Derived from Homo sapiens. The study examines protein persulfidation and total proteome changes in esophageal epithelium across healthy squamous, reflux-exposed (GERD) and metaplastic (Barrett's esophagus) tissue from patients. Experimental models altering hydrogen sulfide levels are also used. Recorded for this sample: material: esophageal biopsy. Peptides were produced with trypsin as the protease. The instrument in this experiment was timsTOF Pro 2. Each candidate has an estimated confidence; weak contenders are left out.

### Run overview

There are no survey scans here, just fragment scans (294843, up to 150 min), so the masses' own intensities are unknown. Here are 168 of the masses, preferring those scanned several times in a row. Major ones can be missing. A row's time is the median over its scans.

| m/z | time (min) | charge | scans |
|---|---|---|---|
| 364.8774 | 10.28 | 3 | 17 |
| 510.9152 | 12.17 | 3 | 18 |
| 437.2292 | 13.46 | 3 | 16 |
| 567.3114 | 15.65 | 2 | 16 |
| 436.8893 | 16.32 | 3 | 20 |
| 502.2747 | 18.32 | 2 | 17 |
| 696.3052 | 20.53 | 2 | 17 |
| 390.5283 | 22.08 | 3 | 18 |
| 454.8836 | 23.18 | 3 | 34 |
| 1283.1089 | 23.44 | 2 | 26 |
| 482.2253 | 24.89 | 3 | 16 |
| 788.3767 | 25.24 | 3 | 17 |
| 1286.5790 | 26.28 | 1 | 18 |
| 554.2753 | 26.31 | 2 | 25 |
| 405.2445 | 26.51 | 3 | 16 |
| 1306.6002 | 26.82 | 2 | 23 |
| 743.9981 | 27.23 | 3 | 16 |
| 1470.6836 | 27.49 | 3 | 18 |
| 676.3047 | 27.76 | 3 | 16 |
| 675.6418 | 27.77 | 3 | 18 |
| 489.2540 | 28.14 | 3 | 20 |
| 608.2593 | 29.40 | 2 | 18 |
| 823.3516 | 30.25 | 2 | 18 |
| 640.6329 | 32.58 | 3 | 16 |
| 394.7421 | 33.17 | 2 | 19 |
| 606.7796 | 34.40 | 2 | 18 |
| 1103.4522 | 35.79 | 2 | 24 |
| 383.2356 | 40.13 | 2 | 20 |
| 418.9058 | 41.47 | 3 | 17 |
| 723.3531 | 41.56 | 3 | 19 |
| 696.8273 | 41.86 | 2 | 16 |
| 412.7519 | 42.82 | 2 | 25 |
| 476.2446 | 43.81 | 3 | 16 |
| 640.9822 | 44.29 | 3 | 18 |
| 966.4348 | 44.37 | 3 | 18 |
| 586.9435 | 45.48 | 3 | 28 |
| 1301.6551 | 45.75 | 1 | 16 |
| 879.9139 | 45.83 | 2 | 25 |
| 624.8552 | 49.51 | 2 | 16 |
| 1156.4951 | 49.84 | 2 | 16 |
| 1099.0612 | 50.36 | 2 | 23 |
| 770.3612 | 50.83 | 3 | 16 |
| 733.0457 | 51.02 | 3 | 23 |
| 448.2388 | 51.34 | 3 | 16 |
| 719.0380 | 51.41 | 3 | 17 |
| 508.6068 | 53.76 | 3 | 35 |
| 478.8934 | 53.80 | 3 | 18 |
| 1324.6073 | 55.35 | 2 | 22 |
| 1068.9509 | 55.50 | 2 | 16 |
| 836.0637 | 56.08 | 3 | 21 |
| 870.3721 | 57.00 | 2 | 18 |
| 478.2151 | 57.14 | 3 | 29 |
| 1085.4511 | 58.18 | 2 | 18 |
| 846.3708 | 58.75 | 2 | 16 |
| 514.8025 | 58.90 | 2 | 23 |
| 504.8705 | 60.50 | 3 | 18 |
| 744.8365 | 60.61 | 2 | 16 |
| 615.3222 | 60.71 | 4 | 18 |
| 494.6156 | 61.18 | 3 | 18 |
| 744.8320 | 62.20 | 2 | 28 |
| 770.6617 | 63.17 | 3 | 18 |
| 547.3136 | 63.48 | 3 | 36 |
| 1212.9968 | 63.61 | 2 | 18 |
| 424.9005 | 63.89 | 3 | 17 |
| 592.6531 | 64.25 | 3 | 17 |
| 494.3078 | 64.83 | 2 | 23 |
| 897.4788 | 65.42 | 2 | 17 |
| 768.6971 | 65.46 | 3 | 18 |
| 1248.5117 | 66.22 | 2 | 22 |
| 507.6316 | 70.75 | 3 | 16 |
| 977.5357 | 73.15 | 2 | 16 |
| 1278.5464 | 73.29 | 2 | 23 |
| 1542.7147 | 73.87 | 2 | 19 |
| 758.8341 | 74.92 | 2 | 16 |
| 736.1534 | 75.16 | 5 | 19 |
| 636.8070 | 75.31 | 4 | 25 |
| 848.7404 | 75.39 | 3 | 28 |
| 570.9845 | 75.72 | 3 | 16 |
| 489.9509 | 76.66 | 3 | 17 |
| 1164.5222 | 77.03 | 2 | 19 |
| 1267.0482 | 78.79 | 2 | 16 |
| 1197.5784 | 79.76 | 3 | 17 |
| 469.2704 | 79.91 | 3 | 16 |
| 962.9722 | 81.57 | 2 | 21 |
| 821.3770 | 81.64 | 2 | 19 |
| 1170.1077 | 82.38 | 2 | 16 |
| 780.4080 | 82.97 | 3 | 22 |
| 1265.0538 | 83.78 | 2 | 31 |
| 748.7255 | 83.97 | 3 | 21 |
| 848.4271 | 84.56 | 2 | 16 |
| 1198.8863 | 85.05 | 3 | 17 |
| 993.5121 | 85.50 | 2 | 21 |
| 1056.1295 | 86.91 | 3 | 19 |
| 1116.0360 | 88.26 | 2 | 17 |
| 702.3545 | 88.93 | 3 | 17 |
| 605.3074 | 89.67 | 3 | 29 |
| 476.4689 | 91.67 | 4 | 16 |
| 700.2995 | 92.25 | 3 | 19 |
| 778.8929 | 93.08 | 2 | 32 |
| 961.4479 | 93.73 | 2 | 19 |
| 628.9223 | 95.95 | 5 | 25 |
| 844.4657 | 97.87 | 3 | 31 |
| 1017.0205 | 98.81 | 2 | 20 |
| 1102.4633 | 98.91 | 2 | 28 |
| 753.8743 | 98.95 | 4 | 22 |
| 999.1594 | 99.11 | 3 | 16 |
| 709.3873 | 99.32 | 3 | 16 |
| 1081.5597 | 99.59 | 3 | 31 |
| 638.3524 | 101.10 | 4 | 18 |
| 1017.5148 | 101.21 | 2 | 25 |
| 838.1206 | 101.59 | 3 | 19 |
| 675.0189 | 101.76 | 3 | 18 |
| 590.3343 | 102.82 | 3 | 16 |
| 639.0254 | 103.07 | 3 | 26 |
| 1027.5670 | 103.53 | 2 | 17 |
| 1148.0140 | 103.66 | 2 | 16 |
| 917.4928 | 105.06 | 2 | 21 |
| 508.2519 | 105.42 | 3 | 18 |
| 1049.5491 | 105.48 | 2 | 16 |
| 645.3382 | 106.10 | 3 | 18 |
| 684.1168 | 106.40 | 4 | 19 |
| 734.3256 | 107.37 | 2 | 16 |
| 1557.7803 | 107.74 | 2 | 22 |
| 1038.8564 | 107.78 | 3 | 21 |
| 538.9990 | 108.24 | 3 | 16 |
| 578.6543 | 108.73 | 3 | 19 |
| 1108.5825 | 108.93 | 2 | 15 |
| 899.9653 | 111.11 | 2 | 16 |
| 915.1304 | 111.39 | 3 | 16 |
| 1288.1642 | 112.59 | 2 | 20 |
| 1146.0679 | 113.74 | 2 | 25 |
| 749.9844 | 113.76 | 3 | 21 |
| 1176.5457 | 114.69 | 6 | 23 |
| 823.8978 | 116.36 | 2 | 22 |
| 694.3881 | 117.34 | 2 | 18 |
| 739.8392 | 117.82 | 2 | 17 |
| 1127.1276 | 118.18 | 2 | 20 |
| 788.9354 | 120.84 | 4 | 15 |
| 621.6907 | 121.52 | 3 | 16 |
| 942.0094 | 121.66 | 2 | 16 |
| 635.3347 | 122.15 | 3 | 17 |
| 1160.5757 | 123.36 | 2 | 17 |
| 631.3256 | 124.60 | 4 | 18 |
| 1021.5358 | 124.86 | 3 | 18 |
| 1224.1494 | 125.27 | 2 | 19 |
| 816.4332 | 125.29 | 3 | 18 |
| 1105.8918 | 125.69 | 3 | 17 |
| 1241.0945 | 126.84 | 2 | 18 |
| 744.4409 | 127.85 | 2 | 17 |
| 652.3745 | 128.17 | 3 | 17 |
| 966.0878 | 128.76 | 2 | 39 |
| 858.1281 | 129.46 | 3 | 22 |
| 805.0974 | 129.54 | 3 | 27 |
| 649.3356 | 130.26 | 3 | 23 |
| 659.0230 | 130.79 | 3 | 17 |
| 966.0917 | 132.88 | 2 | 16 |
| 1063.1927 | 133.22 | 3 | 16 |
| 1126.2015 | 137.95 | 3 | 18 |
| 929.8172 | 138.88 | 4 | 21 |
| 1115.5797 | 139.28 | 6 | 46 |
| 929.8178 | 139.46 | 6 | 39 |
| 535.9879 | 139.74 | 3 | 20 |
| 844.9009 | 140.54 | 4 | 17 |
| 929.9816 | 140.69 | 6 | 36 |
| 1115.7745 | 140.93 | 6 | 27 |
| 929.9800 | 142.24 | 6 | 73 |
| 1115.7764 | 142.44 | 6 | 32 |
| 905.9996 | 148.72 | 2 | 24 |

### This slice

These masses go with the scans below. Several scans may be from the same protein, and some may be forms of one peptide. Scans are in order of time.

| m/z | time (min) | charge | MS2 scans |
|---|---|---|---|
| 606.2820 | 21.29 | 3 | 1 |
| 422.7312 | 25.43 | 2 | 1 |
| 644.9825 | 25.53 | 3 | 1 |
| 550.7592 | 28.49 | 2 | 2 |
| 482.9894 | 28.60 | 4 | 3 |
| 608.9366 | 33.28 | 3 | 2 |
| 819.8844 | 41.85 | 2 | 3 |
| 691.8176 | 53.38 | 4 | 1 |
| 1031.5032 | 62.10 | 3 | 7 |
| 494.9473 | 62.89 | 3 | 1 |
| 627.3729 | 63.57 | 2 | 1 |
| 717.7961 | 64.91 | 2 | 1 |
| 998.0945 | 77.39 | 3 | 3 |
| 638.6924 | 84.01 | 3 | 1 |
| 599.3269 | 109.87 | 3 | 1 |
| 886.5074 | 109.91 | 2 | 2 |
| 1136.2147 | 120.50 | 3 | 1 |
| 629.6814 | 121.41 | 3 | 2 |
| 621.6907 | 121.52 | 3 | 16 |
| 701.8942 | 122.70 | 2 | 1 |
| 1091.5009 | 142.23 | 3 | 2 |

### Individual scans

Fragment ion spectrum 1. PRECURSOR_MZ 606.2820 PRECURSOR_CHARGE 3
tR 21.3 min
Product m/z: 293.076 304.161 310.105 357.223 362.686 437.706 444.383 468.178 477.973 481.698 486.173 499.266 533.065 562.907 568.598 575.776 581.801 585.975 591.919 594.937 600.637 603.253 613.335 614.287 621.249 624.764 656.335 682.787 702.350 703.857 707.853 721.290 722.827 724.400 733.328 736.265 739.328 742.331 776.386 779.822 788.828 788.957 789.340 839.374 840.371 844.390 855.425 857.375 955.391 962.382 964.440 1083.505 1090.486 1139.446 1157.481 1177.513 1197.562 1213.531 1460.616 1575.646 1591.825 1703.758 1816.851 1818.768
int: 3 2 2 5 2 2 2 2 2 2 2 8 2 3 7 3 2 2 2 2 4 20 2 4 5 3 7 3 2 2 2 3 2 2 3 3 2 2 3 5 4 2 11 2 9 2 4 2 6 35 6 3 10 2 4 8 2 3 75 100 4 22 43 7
Possible peptides:
1. IKDPDASKPEDW(+15.99)DER	30%
Peak identities: 304.161: y2; 481.698: y7++; 603.253: y4-H2O; 779.822: y13-NH3++; 962.382: y7; 1090.486: y8; 1177.513: y9; 1460.616: y12; 1575.646: y13; 1703.758: y14

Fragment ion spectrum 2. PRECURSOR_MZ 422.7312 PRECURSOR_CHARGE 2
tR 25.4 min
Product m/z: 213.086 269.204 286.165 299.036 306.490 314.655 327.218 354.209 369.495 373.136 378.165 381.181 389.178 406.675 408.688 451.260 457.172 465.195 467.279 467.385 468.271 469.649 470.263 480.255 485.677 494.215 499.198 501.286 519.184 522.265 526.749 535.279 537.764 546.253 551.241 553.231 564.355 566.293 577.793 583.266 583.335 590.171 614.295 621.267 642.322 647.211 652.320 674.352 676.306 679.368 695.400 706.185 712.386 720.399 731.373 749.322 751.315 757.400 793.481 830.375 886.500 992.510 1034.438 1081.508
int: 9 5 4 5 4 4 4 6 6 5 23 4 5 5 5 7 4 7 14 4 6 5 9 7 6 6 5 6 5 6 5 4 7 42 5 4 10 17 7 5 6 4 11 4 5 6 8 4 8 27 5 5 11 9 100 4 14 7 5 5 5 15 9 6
Possible peptides:
1. IGKPAPDF	99%
Peak identities: 378.165: y3; 546.253: y5; 564.355: b6; 674.352: y6; 679.368: b7; 731.373: y7

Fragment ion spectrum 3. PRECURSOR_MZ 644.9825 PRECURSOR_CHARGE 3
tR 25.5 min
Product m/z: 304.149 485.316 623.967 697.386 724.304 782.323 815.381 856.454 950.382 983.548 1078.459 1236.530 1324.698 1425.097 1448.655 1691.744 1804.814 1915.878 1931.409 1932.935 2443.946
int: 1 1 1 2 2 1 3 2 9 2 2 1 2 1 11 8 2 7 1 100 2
Possible peptides:
1. KIKDPDASKPEDW(+3.99)DER	80%
Peak identities: 485.316: b4; 697.386: b6; 724.304: y5; 782.323: y13++; 815.381: b14++; 950.382: y7; 983.548: b9; 1078.459: y8; 1236.530: y10; 1324.698: b12; 1448.655: y12; 1691.744: y14; 1804.814: y15

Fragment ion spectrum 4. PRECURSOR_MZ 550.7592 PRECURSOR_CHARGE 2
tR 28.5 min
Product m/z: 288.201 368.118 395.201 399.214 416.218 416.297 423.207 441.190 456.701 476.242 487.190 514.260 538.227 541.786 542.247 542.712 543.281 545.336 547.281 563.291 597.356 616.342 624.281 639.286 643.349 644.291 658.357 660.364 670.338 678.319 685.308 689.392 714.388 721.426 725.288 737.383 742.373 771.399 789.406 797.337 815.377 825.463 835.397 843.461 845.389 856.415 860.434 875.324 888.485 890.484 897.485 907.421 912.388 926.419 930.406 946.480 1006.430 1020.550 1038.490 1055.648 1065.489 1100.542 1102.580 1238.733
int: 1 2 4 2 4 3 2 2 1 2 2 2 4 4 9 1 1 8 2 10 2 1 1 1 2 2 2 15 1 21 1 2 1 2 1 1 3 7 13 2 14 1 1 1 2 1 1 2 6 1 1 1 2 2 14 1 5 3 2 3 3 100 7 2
Possible peptides:
1. GLDHDFGPSR	99%
Peak identities: 368.118: internal DHD; 416.218: y4; 456.701: y8-H2O++; 538.227: b5; 542.247: precursor-NH3++; 563.291: y5; 678.319: y6; 815.377: y7; 912.388: y8-H2O; 930.406: y8

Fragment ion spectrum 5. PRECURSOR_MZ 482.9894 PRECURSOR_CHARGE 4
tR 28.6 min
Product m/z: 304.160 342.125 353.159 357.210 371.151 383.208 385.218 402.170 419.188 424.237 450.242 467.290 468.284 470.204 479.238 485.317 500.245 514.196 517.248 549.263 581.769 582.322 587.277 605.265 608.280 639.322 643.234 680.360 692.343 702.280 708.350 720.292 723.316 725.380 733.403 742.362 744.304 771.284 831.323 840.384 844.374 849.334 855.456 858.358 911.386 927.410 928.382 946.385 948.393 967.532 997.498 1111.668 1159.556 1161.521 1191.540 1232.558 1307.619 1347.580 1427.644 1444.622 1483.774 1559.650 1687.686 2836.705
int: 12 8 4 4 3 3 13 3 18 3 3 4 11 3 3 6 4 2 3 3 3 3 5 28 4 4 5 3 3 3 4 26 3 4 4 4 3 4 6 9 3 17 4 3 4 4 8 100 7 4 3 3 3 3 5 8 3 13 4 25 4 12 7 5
Possible peptides:
1. KIKDPDASKPEDWDER	99%
Peak identities: 304.160: y2; 357.210: internal IKD; 419.188: y3; 467.290: b4-H2O; 468.284: b4-NH3; 605.265: y4; 643.234: internal PEDWD; 680.360: b6-NH3; 702.280: y5-H2O; 720.292: y5; 831.323: y6-H2O; 844.374: y14++; 849.334: y6; 855.456: b8; 928.382: y7-H2O; 946.385: y7; 1161.521: y9; 1232.558: y10; 1347.580: y11; 1444.622: y12; 1559.650: y13

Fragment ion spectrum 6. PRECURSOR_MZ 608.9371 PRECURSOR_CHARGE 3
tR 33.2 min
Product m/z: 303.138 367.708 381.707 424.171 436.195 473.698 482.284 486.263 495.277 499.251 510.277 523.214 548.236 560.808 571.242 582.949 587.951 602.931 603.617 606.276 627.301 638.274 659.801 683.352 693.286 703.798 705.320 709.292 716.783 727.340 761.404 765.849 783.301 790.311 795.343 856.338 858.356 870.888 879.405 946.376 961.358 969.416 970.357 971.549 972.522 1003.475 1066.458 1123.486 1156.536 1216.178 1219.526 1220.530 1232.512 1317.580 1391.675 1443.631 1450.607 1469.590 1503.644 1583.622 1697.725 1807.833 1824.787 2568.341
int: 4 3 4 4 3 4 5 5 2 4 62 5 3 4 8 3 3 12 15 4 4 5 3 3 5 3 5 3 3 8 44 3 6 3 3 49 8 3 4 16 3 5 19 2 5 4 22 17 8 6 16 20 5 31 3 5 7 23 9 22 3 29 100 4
Possible peptides: no reliable match

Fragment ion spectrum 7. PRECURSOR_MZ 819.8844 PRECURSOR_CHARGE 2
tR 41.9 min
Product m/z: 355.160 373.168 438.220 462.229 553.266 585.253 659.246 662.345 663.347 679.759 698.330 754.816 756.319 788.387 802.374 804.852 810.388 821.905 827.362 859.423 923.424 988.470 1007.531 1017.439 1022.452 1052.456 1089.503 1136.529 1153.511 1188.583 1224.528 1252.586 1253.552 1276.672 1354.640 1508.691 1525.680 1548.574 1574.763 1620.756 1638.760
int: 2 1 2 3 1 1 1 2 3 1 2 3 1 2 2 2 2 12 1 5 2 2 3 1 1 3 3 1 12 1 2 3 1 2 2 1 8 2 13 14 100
Possible peptides:
1. IN(+0.98)GTVTENM(+15.99)SLTDAR	95%
Peak identities: 462.229: y4; 662.345: y6; 698.330: b7-H2O; 859.423: y8-CH4SO; 923.424: y8; 988.470: y9-CH4SO; 1052.456: y9; 1153.511: y10; 1188.583: y11-CH4SO; 1252.586: y11; 1525.680: y14; 1638.760: precursor

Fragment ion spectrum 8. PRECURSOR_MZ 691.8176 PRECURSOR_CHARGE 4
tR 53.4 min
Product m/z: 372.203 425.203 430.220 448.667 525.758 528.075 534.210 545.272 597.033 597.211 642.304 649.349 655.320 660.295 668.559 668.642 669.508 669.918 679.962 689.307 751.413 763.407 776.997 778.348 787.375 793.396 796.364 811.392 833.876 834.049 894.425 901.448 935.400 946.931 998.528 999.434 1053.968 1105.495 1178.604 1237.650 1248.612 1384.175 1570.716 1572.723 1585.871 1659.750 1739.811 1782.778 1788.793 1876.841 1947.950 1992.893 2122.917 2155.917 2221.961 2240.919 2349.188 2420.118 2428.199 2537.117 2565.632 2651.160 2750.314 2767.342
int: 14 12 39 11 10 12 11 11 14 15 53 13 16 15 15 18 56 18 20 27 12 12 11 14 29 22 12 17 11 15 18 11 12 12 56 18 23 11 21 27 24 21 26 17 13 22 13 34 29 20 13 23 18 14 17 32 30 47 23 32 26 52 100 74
Possible peptides:
1. IDDPTDSKPEDW(+3.99)DKPEHIPDPDAK	30%
Peak identities: 430.220: y4; 642.304: y6; 833.876: y14++; 946.931: y16++; 2122.917: b18; 2651.160: y23

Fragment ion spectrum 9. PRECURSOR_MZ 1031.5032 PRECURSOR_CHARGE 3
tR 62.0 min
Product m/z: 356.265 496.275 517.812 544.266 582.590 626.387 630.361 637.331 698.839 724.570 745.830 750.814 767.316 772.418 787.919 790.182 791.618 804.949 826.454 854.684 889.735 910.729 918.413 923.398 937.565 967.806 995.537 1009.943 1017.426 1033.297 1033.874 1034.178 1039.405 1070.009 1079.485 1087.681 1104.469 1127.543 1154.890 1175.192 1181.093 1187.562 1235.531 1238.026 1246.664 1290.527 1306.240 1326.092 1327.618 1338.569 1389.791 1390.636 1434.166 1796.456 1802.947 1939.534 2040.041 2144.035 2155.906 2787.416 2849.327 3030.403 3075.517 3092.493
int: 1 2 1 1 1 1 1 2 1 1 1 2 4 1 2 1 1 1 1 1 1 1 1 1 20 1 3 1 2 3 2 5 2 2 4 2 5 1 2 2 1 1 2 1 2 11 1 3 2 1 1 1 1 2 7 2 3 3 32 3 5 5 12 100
Possible peptides:
1. SILKPSTPIPPQEGEEVGESSEEQDNAPK	90%
Peak identities: 496.275: internal PSTPI; 517.812: b10++; 544.266: y5; 626.387: b6; 630.361: b12++; 750.814: y14-H2O++; 787.919: b15++; 937.565: b9; 1017.426: y9; 1104.469: y10; 1290.527: y12; 1326.092: y25++; 1802.947: b17; 2155.906: y20; 2849.327: b27

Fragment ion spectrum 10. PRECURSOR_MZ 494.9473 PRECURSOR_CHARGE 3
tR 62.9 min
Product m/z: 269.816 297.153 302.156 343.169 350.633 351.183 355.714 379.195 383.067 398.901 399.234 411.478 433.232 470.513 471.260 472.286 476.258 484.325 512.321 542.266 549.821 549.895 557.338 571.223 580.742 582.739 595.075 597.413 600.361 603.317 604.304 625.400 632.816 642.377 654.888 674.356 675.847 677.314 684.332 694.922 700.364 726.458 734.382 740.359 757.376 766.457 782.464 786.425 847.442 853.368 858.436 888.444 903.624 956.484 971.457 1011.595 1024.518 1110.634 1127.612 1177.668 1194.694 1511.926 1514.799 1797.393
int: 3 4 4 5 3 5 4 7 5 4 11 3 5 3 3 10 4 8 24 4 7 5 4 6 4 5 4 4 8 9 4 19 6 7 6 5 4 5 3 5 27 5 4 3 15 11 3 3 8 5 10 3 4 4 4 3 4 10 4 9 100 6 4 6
Possible peptides:
1. RELLLTGPGLEER	99%
Peak identities: 302.156: y5++; 379.195: y7++; 399.234: b3; 484.325: a4; 512.321: b4; 597.413: a5; 603.317: y5; 625.400: b5; 700.364: y6; 726.458: b6; 740.359: y7-NH3; 757.376: y7; 766.457: b7-NH3; 858.436: y8

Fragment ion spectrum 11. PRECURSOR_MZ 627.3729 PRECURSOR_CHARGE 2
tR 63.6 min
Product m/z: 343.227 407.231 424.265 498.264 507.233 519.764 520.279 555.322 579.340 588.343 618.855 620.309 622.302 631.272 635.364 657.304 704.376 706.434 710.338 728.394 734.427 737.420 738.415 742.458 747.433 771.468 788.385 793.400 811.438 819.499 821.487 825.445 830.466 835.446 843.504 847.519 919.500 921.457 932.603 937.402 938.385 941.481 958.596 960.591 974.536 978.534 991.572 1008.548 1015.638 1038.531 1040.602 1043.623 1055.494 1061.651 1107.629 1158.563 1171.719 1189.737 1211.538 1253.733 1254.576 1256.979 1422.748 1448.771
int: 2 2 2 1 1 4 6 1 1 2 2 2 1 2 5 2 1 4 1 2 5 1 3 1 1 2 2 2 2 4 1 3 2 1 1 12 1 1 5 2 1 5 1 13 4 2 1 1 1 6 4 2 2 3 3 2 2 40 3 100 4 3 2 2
Possible peptides:
1. GRPGPIGVLLM(+15.99)K	99%
Peak identities: 407.231: y3; 424.265: b9++; 618.855: precursor-NH3++; 635.364: b7; 706.434: a8; 734.427: b8; 847.519: b9; 932.603: a10; 960.591: b10; 1040.602: y10; 1107.629: b11; 1253.733: precursor

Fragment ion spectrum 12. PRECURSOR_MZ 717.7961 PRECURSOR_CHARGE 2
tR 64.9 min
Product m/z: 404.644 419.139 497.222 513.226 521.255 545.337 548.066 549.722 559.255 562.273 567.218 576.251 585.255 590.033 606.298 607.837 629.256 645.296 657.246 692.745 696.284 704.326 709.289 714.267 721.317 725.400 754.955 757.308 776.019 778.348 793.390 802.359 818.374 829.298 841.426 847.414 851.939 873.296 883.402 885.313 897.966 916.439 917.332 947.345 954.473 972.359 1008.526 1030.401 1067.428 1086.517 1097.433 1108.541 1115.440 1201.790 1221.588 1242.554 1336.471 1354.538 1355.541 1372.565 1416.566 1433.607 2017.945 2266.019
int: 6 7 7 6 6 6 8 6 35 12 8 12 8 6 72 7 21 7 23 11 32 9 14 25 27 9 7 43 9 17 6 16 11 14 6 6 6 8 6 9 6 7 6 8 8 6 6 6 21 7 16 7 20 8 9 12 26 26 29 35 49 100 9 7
Possible peptides:
1. EQFLDGDGWTSR with an aluminium ion in place of three protons (+23.958 Da); the site is not settled	40%
Peak identities: 606.298: y5; 657.246: b5; 709.289: precursor-NH3++; 714.267: b6; 778.348: y7; 829.298: b7; 917.332: y8

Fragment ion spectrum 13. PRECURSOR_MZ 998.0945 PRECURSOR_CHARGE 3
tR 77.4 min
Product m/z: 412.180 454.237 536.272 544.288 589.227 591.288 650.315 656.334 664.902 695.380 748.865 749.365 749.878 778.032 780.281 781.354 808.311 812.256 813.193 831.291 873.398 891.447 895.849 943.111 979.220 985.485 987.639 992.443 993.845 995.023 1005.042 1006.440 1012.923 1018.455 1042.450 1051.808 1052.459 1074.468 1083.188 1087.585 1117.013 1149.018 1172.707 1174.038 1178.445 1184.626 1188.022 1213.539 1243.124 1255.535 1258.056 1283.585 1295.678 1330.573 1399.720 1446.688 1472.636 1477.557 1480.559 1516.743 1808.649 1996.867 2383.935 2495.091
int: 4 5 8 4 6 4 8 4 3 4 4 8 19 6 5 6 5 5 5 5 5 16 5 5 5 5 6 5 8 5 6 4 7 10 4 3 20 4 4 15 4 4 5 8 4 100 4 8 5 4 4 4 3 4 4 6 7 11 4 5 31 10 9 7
Possible peptides:
1. KPEDWDEEM(+15.99)DGEW(+15.99)EPPVIQNPEYK	25%
2. KPEDW(+15.99)DEEMDGEW(+15.99)EPPVIQNPEYK	10%
The fragments leave the site open.
Peak identities, taking the likeliest candidate: 536.272: y4; 544.288: y9++; 650.315: y5; 749.365: y12-H2O++; 749.878: y12-NH3++; 831.291: b13-H2O++; 891.447: y7; 992.443: precursor-NH3+++; 1087.585: y9; 1184.626: y10; 1295.678: y11-H2O; 1477.557: b12; 1808.649: b14

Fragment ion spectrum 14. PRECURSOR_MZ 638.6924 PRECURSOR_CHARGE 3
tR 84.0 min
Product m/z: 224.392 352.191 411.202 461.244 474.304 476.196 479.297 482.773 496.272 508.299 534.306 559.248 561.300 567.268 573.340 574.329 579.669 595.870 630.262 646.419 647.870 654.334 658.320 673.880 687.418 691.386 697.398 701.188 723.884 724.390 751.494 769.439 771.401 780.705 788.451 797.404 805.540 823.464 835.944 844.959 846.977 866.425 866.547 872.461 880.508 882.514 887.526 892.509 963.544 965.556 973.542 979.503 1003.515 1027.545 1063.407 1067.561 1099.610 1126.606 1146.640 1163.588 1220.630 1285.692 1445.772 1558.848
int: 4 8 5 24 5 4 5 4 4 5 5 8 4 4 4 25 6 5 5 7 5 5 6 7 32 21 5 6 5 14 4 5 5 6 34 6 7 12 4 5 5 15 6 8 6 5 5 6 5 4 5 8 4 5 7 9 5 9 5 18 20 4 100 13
Possible peptides:
1. LLEIPKGEM(+15.99)VTILAQSR	99%
Peak identities: 461.244: y4; 559.248: internal PKGEM(+15.99); 574.329: y5; 658.320: internal PKGEM(+15.99)V; 687.418: y6; 788.451: y7; 835.944: y15-NH3++; 880.508: b8; 887.526: y8; 963.544: b9-CH4SO; 1027.545: b9; 1099.610: y10-CH4SO; 1126.606: b10; 1163.588: y10; 1220.630: y11; 1445.772: y13; 1558.848: y14

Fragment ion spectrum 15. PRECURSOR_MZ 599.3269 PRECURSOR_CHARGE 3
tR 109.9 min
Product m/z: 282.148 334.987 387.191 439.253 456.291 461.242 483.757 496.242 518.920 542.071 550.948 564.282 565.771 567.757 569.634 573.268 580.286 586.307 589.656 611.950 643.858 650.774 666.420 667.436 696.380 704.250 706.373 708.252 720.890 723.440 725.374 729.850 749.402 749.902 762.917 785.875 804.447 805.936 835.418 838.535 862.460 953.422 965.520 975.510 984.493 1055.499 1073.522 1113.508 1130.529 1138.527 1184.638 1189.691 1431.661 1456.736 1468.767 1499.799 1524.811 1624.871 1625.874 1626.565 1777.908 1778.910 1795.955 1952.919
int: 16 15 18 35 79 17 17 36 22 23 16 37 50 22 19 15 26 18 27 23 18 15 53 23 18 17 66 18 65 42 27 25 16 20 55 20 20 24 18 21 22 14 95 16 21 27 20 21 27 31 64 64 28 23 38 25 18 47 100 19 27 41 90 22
Possible peptides:
1. NALGPGLSPELGPLPALR, carrying an aluminium ion in place of three protons (+23.958 Da) at an undetermined site	40%
Peak identities: 282.148: b3-NH3; 456.291: y4; 643.858: y12++; 666.420: y6; 720.890: y14++; 723.440: y7; 749.402: y15++; 749.902: y15++ isotope; 805.936: y16++; 1055.499: b11-H2O; 1073.522: b11; 1113.508: b12-NH3; 1130.529: b12; 1795.955: precursor

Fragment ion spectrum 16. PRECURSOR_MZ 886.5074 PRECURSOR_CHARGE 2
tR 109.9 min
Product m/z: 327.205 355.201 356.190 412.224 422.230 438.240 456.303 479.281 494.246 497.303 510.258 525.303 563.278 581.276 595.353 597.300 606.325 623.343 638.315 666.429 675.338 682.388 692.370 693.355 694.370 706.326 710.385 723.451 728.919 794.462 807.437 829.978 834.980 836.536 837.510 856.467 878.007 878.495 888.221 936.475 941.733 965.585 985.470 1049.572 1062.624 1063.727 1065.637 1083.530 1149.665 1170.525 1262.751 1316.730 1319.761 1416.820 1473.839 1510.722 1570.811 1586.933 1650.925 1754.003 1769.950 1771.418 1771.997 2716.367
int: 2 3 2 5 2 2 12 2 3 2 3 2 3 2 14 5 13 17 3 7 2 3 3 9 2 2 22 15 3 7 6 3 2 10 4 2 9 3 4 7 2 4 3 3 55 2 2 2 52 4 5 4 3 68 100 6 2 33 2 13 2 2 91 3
Possible peptides:
1. NALGPGLSPELGPLPALR	99%
Peak identities: 356.190: b4; 510.258: b6; 595.353: a7; 606.325: b7-NH3; 623.343: b7; 666.429: y6; 682.388: a8; 692.370: b8-H2O; 693.355: b8-NH3; 710.385: b8; 723.451: y7; 728.919: y15-NH3++; 807.437: b9; 836.536: y8; 878.007: precursor-NH3++; 936.475: b10; 965.585: y9; 1049.572: b11; 1062.624: y10; 1149.665: y11; 1262.751: y12; 1316.730: b14; 1319.761: y13; 1416.820: y14; 1473.839: y15; 1586.933: y16; 1771.997: precursor

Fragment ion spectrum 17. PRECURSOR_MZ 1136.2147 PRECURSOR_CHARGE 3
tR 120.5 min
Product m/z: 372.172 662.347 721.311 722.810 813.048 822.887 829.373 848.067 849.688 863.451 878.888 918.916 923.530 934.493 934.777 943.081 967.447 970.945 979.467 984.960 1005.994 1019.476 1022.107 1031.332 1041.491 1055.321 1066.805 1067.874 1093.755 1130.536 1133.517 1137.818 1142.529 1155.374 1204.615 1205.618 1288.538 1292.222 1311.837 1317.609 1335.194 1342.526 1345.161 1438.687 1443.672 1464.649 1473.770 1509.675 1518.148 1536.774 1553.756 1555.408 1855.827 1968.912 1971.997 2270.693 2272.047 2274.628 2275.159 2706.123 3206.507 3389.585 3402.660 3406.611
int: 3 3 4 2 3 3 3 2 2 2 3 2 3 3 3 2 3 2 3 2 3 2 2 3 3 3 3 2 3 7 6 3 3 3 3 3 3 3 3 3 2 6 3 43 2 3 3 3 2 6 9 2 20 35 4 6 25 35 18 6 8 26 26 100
Possible peptides:
1. DNPHFEN(+0.98)GETSIVISDVLPGGPADGLLQENDR	45%
2. DN(+0.98)PHFENGETSIVISDVLPGGPADGLLQENDR	10%
The fragments leave the site open.
Peak identities, taking the likeliest candidate: 721.311: b13++; 878.888: b16++; 984.960: b18++; 1041.491: y9-H2O; 1130.536: y10; 1438.687: y14; 1855.827: b17; 1968.912: b18; 3406.611: precursor

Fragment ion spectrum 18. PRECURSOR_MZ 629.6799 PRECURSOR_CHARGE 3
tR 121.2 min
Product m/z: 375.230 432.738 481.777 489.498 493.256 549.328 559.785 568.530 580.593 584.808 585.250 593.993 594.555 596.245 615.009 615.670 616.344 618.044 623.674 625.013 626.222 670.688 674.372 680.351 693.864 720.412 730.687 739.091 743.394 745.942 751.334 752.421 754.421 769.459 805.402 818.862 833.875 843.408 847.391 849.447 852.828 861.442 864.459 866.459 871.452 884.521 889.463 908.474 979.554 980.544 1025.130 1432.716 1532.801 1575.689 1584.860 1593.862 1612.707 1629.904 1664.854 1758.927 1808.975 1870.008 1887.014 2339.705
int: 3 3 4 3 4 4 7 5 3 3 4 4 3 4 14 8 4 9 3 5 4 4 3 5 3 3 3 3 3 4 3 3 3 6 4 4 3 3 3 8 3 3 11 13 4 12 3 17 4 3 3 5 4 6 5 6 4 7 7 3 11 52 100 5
Possible peptides:
1. KEGGLGPLNIPLLADVTR and an aluminium ion in place of three protons (+23.958 Da), position not fixed by the fragments	40%
Peak identities: 375.230: y3; 481.777: b10-NH3++; 559.785: y10-NH3++; 585.250: y5; 616.344: y11-NH3++; 623.674: precursor-H2O+++; 752.421: b8; 849.447: b9-NH3; 866.459: b9; 871.452: y17-NH3++; 908.474: y8; 979.554: b10; 1593.862: b16-H2O; 1629.904: y16; 1758.927: y17; 1887.014: precursor

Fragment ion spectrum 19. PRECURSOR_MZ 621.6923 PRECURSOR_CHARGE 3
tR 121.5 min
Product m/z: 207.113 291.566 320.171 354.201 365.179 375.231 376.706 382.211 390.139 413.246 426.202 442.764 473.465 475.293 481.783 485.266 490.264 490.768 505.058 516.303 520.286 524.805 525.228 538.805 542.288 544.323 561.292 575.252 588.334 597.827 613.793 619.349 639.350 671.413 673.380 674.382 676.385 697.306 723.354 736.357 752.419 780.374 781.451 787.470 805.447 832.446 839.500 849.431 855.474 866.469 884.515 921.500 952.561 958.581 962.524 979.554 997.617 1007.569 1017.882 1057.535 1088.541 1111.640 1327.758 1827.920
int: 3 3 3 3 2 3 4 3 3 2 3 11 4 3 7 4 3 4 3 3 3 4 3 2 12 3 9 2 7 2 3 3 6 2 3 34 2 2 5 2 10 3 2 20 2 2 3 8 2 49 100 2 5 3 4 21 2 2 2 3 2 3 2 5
Possible peptides:
1. KEGGLGPLNIPLLADVTR	99%
Peak identities: 320.171: b7++; 375.231: y3; 442.764: y8++; 485.266: b5; 490.264: y4; 538.805: b11++; 542.288: b6; 561.292: y5; 639.350: b7; 674.382: y6; 752.419: b8; 787.470: y7; 849.431: b9-NH3; 866.469: b9; 884.515: y8; 962.524: b10-NH3; 979.554: b10; 997.617: y9; 1111.640: y10

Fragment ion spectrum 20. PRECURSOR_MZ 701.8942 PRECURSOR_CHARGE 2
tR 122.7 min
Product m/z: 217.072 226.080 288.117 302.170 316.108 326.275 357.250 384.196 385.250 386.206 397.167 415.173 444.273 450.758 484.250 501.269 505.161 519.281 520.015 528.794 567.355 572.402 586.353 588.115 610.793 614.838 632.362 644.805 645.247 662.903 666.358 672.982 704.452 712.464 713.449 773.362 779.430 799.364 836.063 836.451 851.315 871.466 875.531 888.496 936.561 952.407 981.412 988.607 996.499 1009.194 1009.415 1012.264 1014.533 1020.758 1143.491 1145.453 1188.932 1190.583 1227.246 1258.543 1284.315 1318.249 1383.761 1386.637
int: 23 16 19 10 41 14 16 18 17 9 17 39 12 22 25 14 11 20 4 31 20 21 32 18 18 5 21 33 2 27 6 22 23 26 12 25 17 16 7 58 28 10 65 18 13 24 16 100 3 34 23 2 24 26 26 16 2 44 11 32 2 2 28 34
Possible peptides:
1. EDAVLYLLEIPK	90%
Peak identities: 288.117: a3; 316.108: b3; 357.250: y3; 397.167: b4-H2O; 519.281: internal YLLE; 712.464: y6; 875.531: y7; 988.607: y8

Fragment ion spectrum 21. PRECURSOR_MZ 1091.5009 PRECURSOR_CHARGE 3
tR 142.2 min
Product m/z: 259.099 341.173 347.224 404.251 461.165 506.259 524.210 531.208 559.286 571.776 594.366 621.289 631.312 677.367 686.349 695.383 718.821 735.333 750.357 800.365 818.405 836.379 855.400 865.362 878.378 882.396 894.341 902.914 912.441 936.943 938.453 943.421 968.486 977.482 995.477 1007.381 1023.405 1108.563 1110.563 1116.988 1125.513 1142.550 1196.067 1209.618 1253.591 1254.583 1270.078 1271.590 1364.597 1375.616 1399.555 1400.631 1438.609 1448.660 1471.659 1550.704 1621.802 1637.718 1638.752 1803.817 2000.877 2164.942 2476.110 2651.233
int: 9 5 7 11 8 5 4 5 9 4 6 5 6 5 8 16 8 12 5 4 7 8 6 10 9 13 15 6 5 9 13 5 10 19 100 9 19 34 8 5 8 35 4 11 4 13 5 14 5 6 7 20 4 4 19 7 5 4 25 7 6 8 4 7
Possible peptides:
1. SGTIFDNFLITNDEAYAEEFGNETW(+3.99)GVTK	85%
Peak identities: 347.224: y3; 404.251: y4; 506.259: b5; 524.210: internal FDNF; 571.776: y10++; 621.289: b6; 677.367: y6-H2O; 695.383: y6; 735.333: b7; 865.362: b8-NH3; 882.396: b8; 938.453: y8; 977.482: b9-H2O; 995.477: b9; 1108.563: b10; 1125.513: y10-NH3; 1142.550: y10; 1196.067: y21++; 1209.618: b11; 1253.591: y11-H2O; 1254.583: y11-NH3; 1271.590: y11; 1375.616: y24-NH3++; 1400.631: y12; 1448.660: y25-H2O++; 1471.659: y13; 1550.704: b14-NH3; 1638.752: b15; 2164.942: y19

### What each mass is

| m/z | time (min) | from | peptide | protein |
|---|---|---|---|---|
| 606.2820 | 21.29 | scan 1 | IKDPDASKPEDW(+15.99)DER (only a guess) | CALR, if the peptide is right |
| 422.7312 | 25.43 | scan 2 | IGKPAPDF | PRDX2 |
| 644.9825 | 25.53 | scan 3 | KIKDPDASKPEDW(+3.99)DER (uncertain) | CALR, if the peptide is right |
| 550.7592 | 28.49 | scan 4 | GLDHDFGPSR | TJP2 |
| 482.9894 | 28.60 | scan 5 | KIKDPDASKPEDWDER | CALR |
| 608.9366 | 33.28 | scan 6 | unlabelled | - |
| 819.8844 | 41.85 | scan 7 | IN(+0.98)GTVTENM(+15.99)SLTDAR | TJP2 |
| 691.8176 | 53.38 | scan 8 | IDDPTDSKPEDW(+3.99)DKPEHIPDPDAK (only a guess) | CALR, if the peptide is right |
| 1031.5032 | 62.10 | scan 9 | SILKPSTPIPPQEGEEVGESSEEQDNAPK | TJP2 |
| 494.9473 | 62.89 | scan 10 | RELLLTGPGLEER | LRRC47 |
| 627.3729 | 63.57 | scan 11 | GRPGPIGVLLM(+15.99)K | TJP2 |
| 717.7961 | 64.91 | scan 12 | EQFLDGDGWTSR with an aluminium ion in place of three protons (+23.958 Da) (unlocalised) (only a guess) | CALR, if the peptide is right |
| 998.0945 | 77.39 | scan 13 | KPEDWDEEM(+15.99)DGEW(+15.99)EPPVIQNPEYK (only a guess) | CALR, if the peptide is right |
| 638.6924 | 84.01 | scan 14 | LLEIPKGEM(+15.99)VTILAQSR | TJP2 |
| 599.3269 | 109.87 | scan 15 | NALGPGLSPELGPLPALR + an aluminium ion in place of three protons (+23.958 Da) (site open) (only a guess) | LRRC47, if the peptide is right |
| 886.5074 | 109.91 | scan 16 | NALGPGLSPELGPLPALR | LRRC47 |
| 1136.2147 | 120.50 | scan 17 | DNPHFEN(+0.98)GETSIVISDVLPGGPADGLLQENDR (only a guess) | TJP2, if the peptide is right |
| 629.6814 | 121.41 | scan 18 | KEGGLGPLNIPLLADVTR and an aluminium ion in place of three protons (+23.958 Da), position not fixed by the fragments (only a guess) | PRDX2, if the peptide is right |
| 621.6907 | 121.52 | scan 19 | KEGGLGPLNIPLLADVTR | PRDX2 |
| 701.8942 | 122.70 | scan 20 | EDAVLYLLEIPK | TJP2 |
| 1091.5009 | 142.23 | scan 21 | SGTIFDNFLITNDEAYAEEFGNETW(+3.99)GVTK | CALR |

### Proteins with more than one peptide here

- Scans 2 and 19: 2 peptides of Peroxiredoxin-2 (PRDX2, P32119). These scans cover residues 8-15 and 92-109 of its 198 residues. Scan 18 may belong here too.
- Scans 4, 7, 9, 11, 14 and 20: 6 peptides of Tight junction protein 2 (TJP2, Q9UDY2). These scans cover residues 224-233, 301-312, 353-367, 569-591 and 1048-1076 of its 1190 residues. Scan 17 may belong here too.
- Scans 5 and 21: 2 peptides of Calreticulin (CALR, P27797). These scans cover residues 207-222 and 323-351 of its 417 residues. Scans 1, 3, 8, 12 and 13 may belong here too.
- Scans 10 and 16: 2 peptides of Leucine-rich repeat-containing protein 47 (LRRC47, Q8N1G4). These scans cover residues 22-34 and 85-102 of its 583 residues. Scan 15 may belong here too.